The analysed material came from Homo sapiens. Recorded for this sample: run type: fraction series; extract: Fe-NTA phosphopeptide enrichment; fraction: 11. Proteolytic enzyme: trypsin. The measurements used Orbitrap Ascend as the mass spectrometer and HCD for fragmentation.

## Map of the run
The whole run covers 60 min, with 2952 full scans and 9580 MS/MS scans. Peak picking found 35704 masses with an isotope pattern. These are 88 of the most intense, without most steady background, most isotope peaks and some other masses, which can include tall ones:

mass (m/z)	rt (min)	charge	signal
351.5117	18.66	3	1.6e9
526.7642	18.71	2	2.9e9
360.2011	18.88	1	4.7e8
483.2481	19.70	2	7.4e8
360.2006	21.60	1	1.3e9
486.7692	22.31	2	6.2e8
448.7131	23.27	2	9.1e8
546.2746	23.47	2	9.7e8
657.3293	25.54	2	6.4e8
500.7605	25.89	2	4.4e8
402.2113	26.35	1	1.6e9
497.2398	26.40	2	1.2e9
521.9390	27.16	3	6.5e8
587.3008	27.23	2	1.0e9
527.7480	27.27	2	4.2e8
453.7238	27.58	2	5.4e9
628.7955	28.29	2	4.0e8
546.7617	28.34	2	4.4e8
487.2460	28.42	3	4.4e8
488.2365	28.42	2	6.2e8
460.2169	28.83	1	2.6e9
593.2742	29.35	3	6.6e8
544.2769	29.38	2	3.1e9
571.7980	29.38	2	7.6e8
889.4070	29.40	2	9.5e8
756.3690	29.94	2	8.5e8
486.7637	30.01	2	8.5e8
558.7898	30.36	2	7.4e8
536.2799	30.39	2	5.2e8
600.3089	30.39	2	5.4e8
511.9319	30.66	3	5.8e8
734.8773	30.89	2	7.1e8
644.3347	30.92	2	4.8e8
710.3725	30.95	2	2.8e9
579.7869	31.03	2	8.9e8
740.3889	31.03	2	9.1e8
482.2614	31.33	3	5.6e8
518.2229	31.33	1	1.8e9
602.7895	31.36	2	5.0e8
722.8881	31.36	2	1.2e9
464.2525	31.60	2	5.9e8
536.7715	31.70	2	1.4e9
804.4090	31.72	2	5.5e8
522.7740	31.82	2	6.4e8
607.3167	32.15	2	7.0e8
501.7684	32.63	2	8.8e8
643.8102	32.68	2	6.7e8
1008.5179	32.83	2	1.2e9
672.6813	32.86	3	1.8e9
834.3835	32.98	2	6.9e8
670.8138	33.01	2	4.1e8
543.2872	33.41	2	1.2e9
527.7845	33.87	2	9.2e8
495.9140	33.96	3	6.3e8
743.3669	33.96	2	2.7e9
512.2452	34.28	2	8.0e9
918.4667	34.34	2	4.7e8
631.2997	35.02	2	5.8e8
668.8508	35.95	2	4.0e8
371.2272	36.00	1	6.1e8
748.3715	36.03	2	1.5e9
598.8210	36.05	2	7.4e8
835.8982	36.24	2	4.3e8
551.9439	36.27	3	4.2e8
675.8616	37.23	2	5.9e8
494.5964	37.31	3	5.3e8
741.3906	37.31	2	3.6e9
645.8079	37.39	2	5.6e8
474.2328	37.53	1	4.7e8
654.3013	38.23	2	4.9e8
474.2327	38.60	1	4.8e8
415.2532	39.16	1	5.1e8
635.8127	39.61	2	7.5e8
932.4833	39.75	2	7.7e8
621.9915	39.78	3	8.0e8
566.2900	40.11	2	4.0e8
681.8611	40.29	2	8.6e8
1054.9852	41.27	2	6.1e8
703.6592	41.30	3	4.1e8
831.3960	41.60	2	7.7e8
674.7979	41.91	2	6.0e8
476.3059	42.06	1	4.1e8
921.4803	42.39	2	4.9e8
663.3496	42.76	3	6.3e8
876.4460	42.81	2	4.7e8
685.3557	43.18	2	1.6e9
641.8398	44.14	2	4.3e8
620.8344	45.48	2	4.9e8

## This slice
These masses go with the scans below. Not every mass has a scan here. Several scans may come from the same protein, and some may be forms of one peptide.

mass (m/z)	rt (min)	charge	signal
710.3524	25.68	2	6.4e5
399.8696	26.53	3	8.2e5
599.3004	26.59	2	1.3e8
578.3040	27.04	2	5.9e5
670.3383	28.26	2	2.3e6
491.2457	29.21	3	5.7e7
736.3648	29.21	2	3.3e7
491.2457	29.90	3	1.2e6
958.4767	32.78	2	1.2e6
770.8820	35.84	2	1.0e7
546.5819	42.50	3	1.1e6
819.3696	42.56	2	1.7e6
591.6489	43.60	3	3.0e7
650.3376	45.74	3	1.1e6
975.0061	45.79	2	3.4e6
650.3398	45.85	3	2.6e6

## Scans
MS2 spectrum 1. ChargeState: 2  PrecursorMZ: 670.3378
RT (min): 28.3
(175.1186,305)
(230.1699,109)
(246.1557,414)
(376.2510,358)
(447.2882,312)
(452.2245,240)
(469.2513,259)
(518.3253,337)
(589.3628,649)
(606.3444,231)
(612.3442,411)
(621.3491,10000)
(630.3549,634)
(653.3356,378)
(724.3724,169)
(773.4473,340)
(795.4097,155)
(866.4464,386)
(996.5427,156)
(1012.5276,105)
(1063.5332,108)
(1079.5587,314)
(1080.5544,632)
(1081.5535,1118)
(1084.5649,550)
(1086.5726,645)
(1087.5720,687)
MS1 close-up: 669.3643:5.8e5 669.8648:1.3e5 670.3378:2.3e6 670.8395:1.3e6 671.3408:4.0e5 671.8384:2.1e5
Peak labels: y_1 = 175.1186, y_2 = 246.1557, b_1 = 376.2510, b_2 = 447.2882, b_3 = 518.3253, b_4 = 589.3628, b_6 = 773.4473, y_5-H3PO4 = 469.2513, y_7-H3PO4 = 653.3356, y_8-H3PO4 = 724.3724, y_9-H3PO4 = 795.4097, y_10-H3PO4 = 866.4464, b_9-H3PO4 = 996.5427, precursor-H3PO4^2+ = 621.3491
Possible identities:
1. (tmtpro)-AAAAPSPGS(ph)AR [fairly high]
Protein: Cdc42 effector protein 4 (CDC42EP4, Q9H3Q1)

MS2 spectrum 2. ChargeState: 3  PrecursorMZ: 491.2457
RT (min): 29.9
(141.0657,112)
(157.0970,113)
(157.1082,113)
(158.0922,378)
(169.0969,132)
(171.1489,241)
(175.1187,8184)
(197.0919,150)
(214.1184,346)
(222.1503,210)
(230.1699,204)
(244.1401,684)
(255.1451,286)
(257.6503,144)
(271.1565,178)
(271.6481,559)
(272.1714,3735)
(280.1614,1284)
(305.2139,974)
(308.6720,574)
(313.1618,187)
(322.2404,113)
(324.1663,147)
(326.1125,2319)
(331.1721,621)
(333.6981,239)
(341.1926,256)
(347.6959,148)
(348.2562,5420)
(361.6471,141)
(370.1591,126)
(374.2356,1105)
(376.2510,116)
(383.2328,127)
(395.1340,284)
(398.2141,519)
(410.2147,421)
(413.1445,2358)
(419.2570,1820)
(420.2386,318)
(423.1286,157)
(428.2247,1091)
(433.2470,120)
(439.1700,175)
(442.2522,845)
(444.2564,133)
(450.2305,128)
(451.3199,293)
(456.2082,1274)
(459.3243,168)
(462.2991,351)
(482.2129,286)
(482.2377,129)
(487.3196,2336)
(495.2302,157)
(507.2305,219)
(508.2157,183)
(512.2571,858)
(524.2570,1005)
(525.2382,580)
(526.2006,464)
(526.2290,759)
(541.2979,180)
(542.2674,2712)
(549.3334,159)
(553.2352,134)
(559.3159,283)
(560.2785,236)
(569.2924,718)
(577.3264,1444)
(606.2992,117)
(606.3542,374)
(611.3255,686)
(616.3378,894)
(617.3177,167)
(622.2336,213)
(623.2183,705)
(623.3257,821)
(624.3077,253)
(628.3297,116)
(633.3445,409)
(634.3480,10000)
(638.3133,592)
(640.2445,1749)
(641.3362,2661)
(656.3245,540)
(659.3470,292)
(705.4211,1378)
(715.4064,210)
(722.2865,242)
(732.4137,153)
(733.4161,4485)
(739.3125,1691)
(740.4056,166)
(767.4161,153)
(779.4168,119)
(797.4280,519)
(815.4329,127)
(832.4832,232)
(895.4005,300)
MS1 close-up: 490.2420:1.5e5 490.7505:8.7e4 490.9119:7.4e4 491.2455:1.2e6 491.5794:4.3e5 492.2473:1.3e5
Peak labels: y_1 = 175.1187, y_2 = 272.1714, y_3 = 439.1700, y_4 = 526.2006, y_5 = 640.2445, y_6 = 739.3125, y_6^2+ = 370.1591, y_8 = 895.4005, b_1 = 419.2570, b_3 = 577.3264, b_4 = 634.3480, b_5 = 733.4161, b_6 = 832.4832, y_1-H2O = 157.1082, y_1-NH3 = 158.0922, y_2-NH3 = 255.1451, y_3-H3PO4 = 341.1926, y_4-H3PO4 = 428.2247, y_5-H3PO4 = 542.2674, y_5-H2O = 622.2336, y_5-NH3 = 623.2183, y_6-H3PO4 = 641.3362, y_6-NH3 = 722.2865, y_6-NH3^2+ = 361.6471, y_7-H3PO4 = 740.4056, y_8-H3PO4 = 797.4280, b_3-H2O = 559.3159, b_4-H2O = 616.3378, b_4-NH3 = 617.3177, b_5-H2O = 715.4064, a_2 = 462.2991, a_3 = 549.3334, a_4 = 606.3542, a_5 = 705.4211, int. GV = 157.0970, int. VN = 214.1184, cleaved tag = 305.2139
Possible identities:
1. (tmtpro)-NASGVVNSS(ph)PR [high]
Protein: Macoilin (MACO1, Q8N5G2)

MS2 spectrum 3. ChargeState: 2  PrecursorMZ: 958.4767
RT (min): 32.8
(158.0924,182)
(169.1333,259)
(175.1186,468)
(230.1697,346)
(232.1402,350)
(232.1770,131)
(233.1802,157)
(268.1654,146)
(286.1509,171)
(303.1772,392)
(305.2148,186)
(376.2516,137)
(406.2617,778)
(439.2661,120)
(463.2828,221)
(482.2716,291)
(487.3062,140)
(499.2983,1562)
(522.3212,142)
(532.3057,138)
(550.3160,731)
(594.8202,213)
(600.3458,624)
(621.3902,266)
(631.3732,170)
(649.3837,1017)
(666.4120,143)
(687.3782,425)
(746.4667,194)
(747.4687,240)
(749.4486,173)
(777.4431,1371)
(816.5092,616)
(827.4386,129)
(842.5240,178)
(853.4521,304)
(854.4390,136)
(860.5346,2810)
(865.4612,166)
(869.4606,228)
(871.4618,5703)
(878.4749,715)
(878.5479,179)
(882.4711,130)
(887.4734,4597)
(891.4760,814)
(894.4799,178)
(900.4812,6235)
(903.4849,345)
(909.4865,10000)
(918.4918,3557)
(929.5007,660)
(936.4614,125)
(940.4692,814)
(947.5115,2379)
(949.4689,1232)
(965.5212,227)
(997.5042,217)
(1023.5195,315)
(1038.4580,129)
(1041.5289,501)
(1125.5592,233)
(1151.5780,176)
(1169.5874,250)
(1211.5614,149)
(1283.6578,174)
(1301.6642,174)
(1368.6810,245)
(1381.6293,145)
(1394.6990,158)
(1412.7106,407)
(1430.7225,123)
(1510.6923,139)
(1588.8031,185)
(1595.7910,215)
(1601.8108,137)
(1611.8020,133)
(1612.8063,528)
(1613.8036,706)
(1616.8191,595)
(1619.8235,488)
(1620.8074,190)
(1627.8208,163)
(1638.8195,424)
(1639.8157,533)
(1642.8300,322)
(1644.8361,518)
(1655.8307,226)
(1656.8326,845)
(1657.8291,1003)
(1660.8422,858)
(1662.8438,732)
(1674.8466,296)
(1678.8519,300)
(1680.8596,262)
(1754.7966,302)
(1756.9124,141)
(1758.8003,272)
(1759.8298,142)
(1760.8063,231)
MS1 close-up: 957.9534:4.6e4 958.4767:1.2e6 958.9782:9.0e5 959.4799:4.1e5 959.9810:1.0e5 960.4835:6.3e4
Peak labels: y_1 = 175.1186, y_2 = 232.1402, y_3 = 303.1772, y_5 = 499.2983, y_6 = 600.3458, y_7 = 687.3782, y_9 = 871.4618, y_10 = 1038.4580, y_15 = 1510.6923, b_1 = 406.2617, b_2 = 463.2828, b_3 = 550.3160, b_4 = 649.3837, b_5 = 777.4431, y_1-NH3 = 158.0924, y_3-NH3 = 286.1509, y_5-NH3 = 482.2716, y_9-H2O = 853.4521, y_9-NH3 = 854.4390, y_11-H3PO4 = 1041.5289, y_12-H3PO4 = 1169.5874, y_15-H3PO4 = 1412.7106, b_3-H2O = 532.3057, b_4-H2O = 631.3732, b_7-H3PO4 = 947.5115, b_9-H2O = 1211.5614, a_3 = 522.3212, a_4 = 621.3902, a_5 = 749.4486, precursor-H3PO4^2+ = 909.4865, precursor-H2O^2+ = 949.4689, int. PVA = 268.1654, cleaved tag = 305.2148
Possible identities:
1. (tmtpro)-TGSVQTS(ph)PSSTPVAGR [high]
Protein: Regulating synaptic membrane exocytosis protein 2 (RIMS2, Q9UQ26)

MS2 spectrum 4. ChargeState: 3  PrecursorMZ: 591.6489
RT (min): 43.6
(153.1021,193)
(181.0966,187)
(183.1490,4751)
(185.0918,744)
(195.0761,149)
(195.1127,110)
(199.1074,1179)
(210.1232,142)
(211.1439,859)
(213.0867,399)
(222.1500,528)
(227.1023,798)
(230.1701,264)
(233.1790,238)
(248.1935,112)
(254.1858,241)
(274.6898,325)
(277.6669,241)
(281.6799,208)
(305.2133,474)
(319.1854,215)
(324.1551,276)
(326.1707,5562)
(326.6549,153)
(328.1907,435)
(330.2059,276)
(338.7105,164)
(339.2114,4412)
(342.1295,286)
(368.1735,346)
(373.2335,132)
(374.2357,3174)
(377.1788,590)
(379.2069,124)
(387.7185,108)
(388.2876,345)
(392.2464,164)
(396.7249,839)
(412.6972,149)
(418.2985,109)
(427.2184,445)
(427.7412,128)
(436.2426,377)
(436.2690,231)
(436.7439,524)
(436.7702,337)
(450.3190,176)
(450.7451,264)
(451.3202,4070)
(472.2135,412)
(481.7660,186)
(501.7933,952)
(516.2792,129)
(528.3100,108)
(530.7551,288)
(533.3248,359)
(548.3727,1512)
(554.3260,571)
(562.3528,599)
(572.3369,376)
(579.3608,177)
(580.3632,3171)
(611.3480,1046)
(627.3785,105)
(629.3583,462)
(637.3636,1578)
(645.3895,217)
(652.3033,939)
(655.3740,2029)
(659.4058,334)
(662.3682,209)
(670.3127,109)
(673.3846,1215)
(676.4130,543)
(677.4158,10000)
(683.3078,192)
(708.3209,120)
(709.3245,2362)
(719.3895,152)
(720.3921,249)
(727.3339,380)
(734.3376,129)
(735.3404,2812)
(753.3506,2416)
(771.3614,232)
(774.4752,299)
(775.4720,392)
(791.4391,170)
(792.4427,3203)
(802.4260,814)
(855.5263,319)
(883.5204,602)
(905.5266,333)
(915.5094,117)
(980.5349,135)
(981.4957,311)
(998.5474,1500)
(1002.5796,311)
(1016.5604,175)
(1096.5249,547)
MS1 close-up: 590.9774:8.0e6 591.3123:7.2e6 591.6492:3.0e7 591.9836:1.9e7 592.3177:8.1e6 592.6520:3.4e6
Peak labels: y_1 = 451.3202, y_2 = 580.3632, y_3 = 677.4158, y_3^2+ = 339.2114, y_4 = 792.4427, y_4^2+ = 396.7249, y_5 = 905.5266, y_6 = 1002.5796, y_6^2+ = 501.7933, b_1 = 472.2135, b_3 = 670.3127, b_4 = 771.3614, b_6 = 981.4957, b_7 = 1096.5249, y_2-H2O = 562.3528, y_2-H2O^2+ = 281.6799, y_3-H2O = 659.4058, y_3-H2O^2+ = 330.2059, y_4-H2O^2+ = 387.7185, b_3-H3PO4 = 572.3369, b_3-H2O = 652.3033, b_4-H3PO4 = 673.3846, b_4-H2O = 753.3506, b_6-H3PO4 = 883.5204, b_7-H3PO4 = 998.5474, int. PT-H2O = 181.0966, int. PI-CO = 183.1490, int. DP-CO = 185.0918, int. PT = 199.1074, int. PI = 211.1439, int. DP = 213.0867, int. PE = 227.1023, int. PID = 326.1707, int. DPE = 342.1295, int. TPID = 427.2184, cleaved tag = 305.2133
Possible identities:
1. (tmtpro)-S(ph)PTTPIDPEK(tmtpro) [high]
Protein: Calmodulin-regulated spectrin-associated protein 2 (CAMSAP2, Q08AD1)

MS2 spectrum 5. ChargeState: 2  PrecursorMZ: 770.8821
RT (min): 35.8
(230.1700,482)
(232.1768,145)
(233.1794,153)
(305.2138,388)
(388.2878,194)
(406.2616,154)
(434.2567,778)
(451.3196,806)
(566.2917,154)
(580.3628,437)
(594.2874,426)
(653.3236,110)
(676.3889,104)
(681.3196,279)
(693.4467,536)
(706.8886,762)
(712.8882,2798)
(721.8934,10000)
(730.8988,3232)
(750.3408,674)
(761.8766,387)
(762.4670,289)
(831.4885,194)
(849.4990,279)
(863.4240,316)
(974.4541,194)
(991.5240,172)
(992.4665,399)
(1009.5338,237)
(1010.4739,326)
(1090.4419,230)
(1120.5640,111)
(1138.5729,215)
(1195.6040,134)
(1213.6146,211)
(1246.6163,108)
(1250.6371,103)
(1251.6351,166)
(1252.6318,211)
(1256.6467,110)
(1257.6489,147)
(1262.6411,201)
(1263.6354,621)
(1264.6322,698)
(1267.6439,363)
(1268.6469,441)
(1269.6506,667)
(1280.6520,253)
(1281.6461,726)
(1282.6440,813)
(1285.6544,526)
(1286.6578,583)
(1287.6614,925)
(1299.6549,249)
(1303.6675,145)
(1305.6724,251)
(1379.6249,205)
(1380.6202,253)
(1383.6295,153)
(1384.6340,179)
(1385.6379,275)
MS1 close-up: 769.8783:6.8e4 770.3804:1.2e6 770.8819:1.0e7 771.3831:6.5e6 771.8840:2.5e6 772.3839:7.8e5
Peak labels: y_1 = 451.3196, y_3 = 693.4467, b_1 = 434.2567, b_2 = 594.2874, b_3 = 681.3196, b_6 = 1090.4419, y_4-H3PO4 = 762.4670, y_5-H3PO4 = 849.4990, y_6-H3PO4 = 1009.5338, b_4-H3PO4 = 750.3408, b_6-H3PO4 = 992.4665, a_1 = 406.2616, a_2 = 566.2917, a_3 = 653.3236, precursor-H3PO4^2+ = 721.8934, precursor-H2O^2+ = 761.8766, cleaved tag = 305.2138
Possible identities:
1. (tmtpro)-EC(cam)SS(ph)ELK(tmtpro) [low]
2. (tmtpro)-EC(cam)SS(ph)LEK(tmtpro) [very low]
Protein: Protein FAM47A (FAM47A, Q5JRC9), if the peptide is right

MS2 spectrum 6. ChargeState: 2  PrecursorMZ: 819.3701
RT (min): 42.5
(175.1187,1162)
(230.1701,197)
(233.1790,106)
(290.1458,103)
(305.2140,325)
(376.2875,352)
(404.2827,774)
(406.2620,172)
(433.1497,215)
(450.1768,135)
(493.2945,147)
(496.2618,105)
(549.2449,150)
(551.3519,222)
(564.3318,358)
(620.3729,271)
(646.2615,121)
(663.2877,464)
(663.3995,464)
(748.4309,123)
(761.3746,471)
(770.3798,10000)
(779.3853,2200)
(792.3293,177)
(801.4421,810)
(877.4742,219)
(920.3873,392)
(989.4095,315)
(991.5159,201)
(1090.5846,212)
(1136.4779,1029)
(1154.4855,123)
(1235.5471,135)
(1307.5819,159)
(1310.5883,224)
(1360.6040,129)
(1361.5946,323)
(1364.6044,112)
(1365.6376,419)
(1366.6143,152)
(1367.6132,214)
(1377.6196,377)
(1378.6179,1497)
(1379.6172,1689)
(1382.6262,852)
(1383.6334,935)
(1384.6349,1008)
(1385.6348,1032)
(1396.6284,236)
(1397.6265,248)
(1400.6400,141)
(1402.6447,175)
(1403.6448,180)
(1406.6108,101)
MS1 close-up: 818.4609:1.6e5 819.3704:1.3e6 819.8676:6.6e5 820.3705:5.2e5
Peak labels: y_1 = 175.1187, y_2 = 290.1458, y_3 = 450.1768, y_4 = 549.2449, y_5 = 663.2877, y_6 = 792.3293, y_7 = 920.3873, b_1 = 404.2827, b_2 = 551.3519, y_3-NH3 = 433.1497, y_5-NH3 = 646.2615, y_8-H3PO4 = 989.4095, y_9-H3PO4 = 1136.4779, b_3-H3PO4 = 620.3729, b_4-H3PO4 = 748.4309, b_5-H3PO4 = 877.4742, b_6-H3PO4 = 991.5159, b_7-H3PO4 = 1090.5846, b_9-H3PO4 = 1365.6376, a_1 = 376.2875, precursor-H3PO4^2+ = 770.3798, cleaved tag = 305.2140
Possible identities:
1. (tmtpro)-VFS(ph)QENVC(cam)DR [high]
Protein: CRACD-like protein (CRACDL, Q6NV74)

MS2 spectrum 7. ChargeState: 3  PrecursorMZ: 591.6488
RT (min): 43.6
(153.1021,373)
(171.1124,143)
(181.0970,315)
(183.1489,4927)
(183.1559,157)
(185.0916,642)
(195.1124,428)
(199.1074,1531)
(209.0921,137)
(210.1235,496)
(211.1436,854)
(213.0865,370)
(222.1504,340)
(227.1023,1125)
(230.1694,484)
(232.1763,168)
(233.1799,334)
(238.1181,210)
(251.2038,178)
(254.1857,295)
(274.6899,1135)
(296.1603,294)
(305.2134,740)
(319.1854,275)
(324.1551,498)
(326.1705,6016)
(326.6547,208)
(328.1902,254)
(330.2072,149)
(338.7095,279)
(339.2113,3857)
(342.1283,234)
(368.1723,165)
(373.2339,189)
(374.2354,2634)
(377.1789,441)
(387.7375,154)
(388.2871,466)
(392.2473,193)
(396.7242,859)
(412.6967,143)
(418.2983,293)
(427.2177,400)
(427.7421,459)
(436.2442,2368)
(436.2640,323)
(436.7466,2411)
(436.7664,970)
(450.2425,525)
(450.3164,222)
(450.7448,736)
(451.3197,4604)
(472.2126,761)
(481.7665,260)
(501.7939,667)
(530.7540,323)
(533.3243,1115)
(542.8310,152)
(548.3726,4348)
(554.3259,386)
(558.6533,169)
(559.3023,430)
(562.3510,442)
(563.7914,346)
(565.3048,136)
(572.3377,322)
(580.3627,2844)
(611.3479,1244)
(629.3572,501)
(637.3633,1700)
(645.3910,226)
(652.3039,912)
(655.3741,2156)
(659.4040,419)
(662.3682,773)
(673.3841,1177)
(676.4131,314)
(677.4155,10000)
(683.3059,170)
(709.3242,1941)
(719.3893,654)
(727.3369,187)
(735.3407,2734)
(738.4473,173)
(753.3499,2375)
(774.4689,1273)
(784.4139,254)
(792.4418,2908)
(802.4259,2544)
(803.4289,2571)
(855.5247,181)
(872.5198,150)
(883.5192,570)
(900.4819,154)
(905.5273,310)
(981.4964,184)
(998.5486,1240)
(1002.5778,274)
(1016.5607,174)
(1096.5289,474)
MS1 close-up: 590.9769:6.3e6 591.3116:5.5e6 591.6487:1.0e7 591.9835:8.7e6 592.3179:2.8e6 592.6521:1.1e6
Same precursor as scan 4 and at about the same time. Recurring here: that scan's y_2, y_3, y_3^2+, y_4, y_4^2+, y_5, y_6 and y_6^2+.
Peak labels: y_1 = 451.3197, y_2 = 580.3627, y_3 = 677.4155, y_3^2+ = 339.2113, y_4 = 792.4418, y_4^2+ = 396.7242, y_5 = 905.5273, y_6 = 1002.5778, y_6^2+ = 501.7939, b_1 = 472.2126, b_6 = 981.4964, b_7 = 1096.5289, y_2-H2O = 562.3510, y_3-H2O = 659.4040, y_3-H2O^2+ = 330.2072, b_3-H3PO4 = 572.3377, b_3-H2O = 652.3039, b_4-H3PO4 = 673.3841, b_4-H2O = 753.3499, b_6-H3PO4 = 883.5192, b_7-H3PO4 = 998.5486, int. PID = 326.1705, int. DPE = 342.1283, int. TPID = 427.2177, cleaved tag = 305.2134
Possible identities:
1. (tmtpro)-S(ph)PTTPIDPEK(tmtpro) [high]
Protein: Calmodulin-regulated spectrin-associated protein 2 (CAMSAP2, Q08AD1)

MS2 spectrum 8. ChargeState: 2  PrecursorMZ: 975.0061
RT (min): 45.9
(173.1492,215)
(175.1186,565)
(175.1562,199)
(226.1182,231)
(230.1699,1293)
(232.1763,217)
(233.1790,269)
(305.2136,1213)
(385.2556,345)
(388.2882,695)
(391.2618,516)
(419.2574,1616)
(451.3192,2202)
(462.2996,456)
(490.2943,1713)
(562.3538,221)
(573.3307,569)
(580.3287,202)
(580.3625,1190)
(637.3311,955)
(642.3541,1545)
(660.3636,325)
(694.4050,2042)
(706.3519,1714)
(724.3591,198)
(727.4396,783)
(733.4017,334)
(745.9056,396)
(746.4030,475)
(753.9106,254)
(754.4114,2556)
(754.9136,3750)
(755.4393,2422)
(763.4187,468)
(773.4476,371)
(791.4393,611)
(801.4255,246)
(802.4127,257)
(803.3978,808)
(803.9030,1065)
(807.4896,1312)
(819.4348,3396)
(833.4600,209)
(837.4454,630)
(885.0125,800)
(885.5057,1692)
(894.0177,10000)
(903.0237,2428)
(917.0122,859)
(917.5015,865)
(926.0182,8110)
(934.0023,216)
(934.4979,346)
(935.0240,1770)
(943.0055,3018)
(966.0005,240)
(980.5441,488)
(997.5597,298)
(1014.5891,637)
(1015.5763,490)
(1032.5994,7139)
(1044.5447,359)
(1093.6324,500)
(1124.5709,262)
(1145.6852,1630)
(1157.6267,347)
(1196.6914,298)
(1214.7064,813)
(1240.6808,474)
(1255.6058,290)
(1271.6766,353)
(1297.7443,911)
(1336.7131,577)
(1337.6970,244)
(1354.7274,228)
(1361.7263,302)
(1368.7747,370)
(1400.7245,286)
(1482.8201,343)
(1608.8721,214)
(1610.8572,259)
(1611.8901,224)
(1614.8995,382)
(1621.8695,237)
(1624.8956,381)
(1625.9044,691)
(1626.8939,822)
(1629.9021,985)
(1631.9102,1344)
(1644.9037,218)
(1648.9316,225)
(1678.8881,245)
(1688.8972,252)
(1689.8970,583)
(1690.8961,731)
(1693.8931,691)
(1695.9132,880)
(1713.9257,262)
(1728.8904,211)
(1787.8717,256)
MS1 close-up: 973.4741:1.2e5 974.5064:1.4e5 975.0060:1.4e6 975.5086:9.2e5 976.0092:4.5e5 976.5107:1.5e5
Peak labels: y_1 = 451.3192, y_2 = 580.3625, y_3 = 694.4050, y_4 = 807.4896, y_6 = 1032.5994, y_7 = 1145.6852, b_1 = 419.2574, b_2 = 490.2943, b_3 = 637.3311, b_8 = 1255.6058, y_2-H2O = 562.3538, y_6-H2O = 1014.5891, y_6-NH3 = 1015.5763, y_8-H3PO4 = 1214.7064, b_3-CH4SO = 573.3307, b_4-H3PO4 = 706.3519, b_5-H3PO4 = 819.4348, b_7-H3PO4 = 1044.5447, b_8-H3PO4 = 1157.6267, b_9-H3PO4 = 1271.6766, b_10-H3PO4 = 1400.7245, a_1 = 391.2618, a_2 = 462.2996, precursor-H3PO4^2+ = 926.0182, precursor-CH4SO^2+ = 943.0055, precursor-H2O^2+ = 966.0005, cleaved tag = 305.2136
Possible identities:
1. (tmtpro)-NAM(ox)S(ph)LPQLNEK(tmtpro) [high]
Protein: Cdc42 effector protein 4 (CDC42EP4, Q9H3Q1)

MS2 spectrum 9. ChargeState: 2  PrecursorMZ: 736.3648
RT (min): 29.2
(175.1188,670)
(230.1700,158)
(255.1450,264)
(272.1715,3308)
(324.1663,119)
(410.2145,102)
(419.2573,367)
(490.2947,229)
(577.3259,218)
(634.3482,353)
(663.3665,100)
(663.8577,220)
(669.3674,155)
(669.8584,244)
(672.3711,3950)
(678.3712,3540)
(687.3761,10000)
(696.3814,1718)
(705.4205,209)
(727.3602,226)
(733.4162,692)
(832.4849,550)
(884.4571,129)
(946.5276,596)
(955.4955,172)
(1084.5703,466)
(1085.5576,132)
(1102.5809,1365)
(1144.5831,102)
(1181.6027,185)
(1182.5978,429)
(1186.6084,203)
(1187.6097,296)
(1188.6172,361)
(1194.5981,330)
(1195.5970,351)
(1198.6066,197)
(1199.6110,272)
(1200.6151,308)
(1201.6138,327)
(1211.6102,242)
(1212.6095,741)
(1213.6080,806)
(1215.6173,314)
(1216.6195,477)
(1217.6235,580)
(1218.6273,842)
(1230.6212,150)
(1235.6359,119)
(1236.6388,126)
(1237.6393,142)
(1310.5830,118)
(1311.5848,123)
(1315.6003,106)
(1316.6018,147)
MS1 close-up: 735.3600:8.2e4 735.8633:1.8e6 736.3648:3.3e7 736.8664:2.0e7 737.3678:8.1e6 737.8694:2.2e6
Same neutral mass as scan 2, in a different charge state. Recurring here: that scan's b_1, b_3, b_4, b_5, b_6, y_1 and y_2.
Peak labels: y_1 = 175.1188, y_2 = 272.1715, b_1 = 419.2573, b_2 = 490.2947, b_3 = 577.3259, b_4 = 634.3482, b_5 = 733.4162, b_6 = 832.4849, b_7 = 946.5276, y_2-NH3 = 255.1450, y_9-H3PO4 = 884.4571, y_10-H3PO4 = 955.4955, b_9-H3PO4 = 1102.5809, a_5 = 705.4205, precursor-H3PO4^2+ = 687.3761, precursor-H2O^2+ = 727.3602
Possible identities:
1. (tmtpro)-NASGVVNSS(ph)PR [fairly high]
2. (tmtpro)-NASGVVNS(ph)SPR [very low]
Protein: Macoilin (MACO1, Q8N5G2)

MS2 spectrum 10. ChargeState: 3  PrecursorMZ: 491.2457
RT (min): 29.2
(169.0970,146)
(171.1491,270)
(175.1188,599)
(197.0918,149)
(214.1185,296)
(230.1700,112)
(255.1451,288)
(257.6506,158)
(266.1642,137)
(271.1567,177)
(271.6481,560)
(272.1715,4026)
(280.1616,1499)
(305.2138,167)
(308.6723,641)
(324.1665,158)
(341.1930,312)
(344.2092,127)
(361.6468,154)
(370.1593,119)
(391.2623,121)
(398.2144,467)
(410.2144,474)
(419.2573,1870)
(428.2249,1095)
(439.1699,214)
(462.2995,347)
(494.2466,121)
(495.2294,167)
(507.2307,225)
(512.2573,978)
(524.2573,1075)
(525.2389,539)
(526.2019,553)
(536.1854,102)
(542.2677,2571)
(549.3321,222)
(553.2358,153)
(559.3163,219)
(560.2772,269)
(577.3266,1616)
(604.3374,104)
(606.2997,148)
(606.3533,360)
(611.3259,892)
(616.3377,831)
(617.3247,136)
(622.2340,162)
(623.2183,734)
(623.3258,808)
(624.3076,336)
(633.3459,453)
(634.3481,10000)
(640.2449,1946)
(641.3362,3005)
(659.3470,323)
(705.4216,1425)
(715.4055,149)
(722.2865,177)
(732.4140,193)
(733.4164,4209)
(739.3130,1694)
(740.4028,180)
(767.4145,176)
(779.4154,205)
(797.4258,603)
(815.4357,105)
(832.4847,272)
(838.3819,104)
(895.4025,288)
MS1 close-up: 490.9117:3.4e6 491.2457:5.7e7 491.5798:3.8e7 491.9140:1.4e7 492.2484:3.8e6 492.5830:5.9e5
The same precursor as scan 2. The peaks in common include scan 2's y_1, y_2, y_3, y_4, y_5, y_6, y_6^2+ and y_8.
Peak labels: y_1 = 175.1188, y_2 = 272.1715, y_3 = 439.1699, y_4 = 526.2019, y_5 = 640.2449, y_6 = 739.3130, y_6^2+ = 370.1593, y_7 = 838.3819, y_8 = 895.4025, b_1 = 419.2573, b_3 = 577.3266, b_4 = 634.3481, b_5 = 733.4164, b_6 = 832.4847, y_2-NH3 = 255.1451, y_3-H3PO4 = 341.1930, y_4-H3PO4 = 428.2249, y_5-H3PO4 = 542.2677, y_5-H2O = 622.2340, y_5-NH3 = 623.2183, y_6-H3PO4 = 641.3362, y_6-NH3 = 722.2865, y_6-NH3^2+ = 361.6468, y_7-H3PO4 = 740.4028, y_8-H3PO4 = 797.4258, b_3-H2O = 559.3163, b_4-H2O = 616.3377, b_4-NH3 = 617.3247, b_5-H2O = 715.4055, a_1 = 391.2623, a_2 = 462.2995, a_3 = 549.3321, a_4 = 606.3533, a_5 = 705.4216, int. VN = 214.1185, cleaved tag = 305.2138
Possible identities:
1. (tmtpro)-NASGVVNSS(ph)PR [high]
Protein: Macoilin (MACO1, Q8N5G2)

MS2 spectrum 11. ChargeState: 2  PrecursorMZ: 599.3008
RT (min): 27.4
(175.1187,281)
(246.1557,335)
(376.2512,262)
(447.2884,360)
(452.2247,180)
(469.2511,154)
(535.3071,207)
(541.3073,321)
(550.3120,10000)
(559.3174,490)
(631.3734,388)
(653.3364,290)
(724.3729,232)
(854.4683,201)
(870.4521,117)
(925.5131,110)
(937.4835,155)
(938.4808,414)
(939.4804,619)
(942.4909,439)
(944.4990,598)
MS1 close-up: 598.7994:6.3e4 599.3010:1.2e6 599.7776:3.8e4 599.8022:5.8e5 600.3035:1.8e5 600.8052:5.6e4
Relative to scan 1, this peptide measures about 142.07 Da lighter. Shared peaks include scan 1's b_1, b_2, y_1 and y_2. Shifted by that mass: scan 1's b_6 to 631.3734 (b_4 here).
Peak labels: y_1 = 175.1187, y_2 = 246.1557, b_1 = 376.2512, b_2 = 447.2884, b_4 = 631.3734, y_5-H3PO4 = 469.2511, y_7-H3PO4 = 653.3364, y_8-H3PO4 = 724.3729, b_7-H3PO4 = 854.4683, b_8-H3PO4 = 925.5131, precursor-H3PO4^2+ = 550.3120
Possible identities:
1. (tmtpro)-AAPSPGS(ph)AR [fairly high]
Protein: Cdc42 effector protein 4 (CDC42EP4, Q9H3Q1)

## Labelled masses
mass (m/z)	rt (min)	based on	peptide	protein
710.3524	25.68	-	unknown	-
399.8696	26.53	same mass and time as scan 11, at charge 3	(tmtpro)-AAPSPGS(ph)AR	CDC42EP4
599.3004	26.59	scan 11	(tmtpro)-AAPSPGS(ph)AR	CDC42EP4
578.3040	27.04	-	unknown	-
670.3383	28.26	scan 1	(tmtpro)-AAAAPSPGS(ph)AR	CDC42EP4
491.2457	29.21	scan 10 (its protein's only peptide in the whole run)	(tmtpro)-NASGVVNSS(ph)PR	MACO1 (rests on one peptide)
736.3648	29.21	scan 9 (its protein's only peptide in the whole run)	(tmtpro)-NASGVVNSS(ph)PR (site uncertain)	MACO1 (rests on one peptide)
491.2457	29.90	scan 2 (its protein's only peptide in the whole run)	(tmtpro)-NASGVVNSS(ph)PR	MACO1 (rests on one peptide)
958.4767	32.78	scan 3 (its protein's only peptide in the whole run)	(tmtpro)-TGSVQTS(ph)PSSTPVAGR	RIMS2 (rests on one peptide)
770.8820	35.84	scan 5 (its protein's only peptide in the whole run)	(tmtpro)-EC(cam)SS(ph)ELK(tmtpro) (only a guess)	FAM47A, if the peptide is right (rests on one peptide)
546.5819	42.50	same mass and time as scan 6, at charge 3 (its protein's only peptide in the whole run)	(tmtpro)-VFS(ph)QENVC(cam)DR	CRACDL (rests on one peptide)
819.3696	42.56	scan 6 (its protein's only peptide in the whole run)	(tmtpro)-VFS(ph)QENVC(cam)DR	CRACDL (rests on one peptide)
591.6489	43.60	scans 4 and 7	(tmtpro)-S(ph)PTTPIDPEK(tmtpro)	CAMSAP2
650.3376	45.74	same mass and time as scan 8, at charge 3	(tmtpro)-NAM(ox)S(ph)LPQLNEK(tmtpro)	CDC42EP4
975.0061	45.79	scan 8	(tmtpro)-NAM(ox)S(ph)LPQLNEK(tmtpro)	CDC42EP4
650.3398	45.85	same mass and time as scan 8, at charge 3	(tmtpro)-NAM(ox)S(ph)LPQLNEK(tmtpro)	CDC42EP4

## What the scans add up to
- Scans 1, 8 and 11: 3 peptides of Cdc42 effector protein 4 (CDC42EP4, Q9H3Q1). These scans cover residues 115-125 and 287-297 of its 356 residues.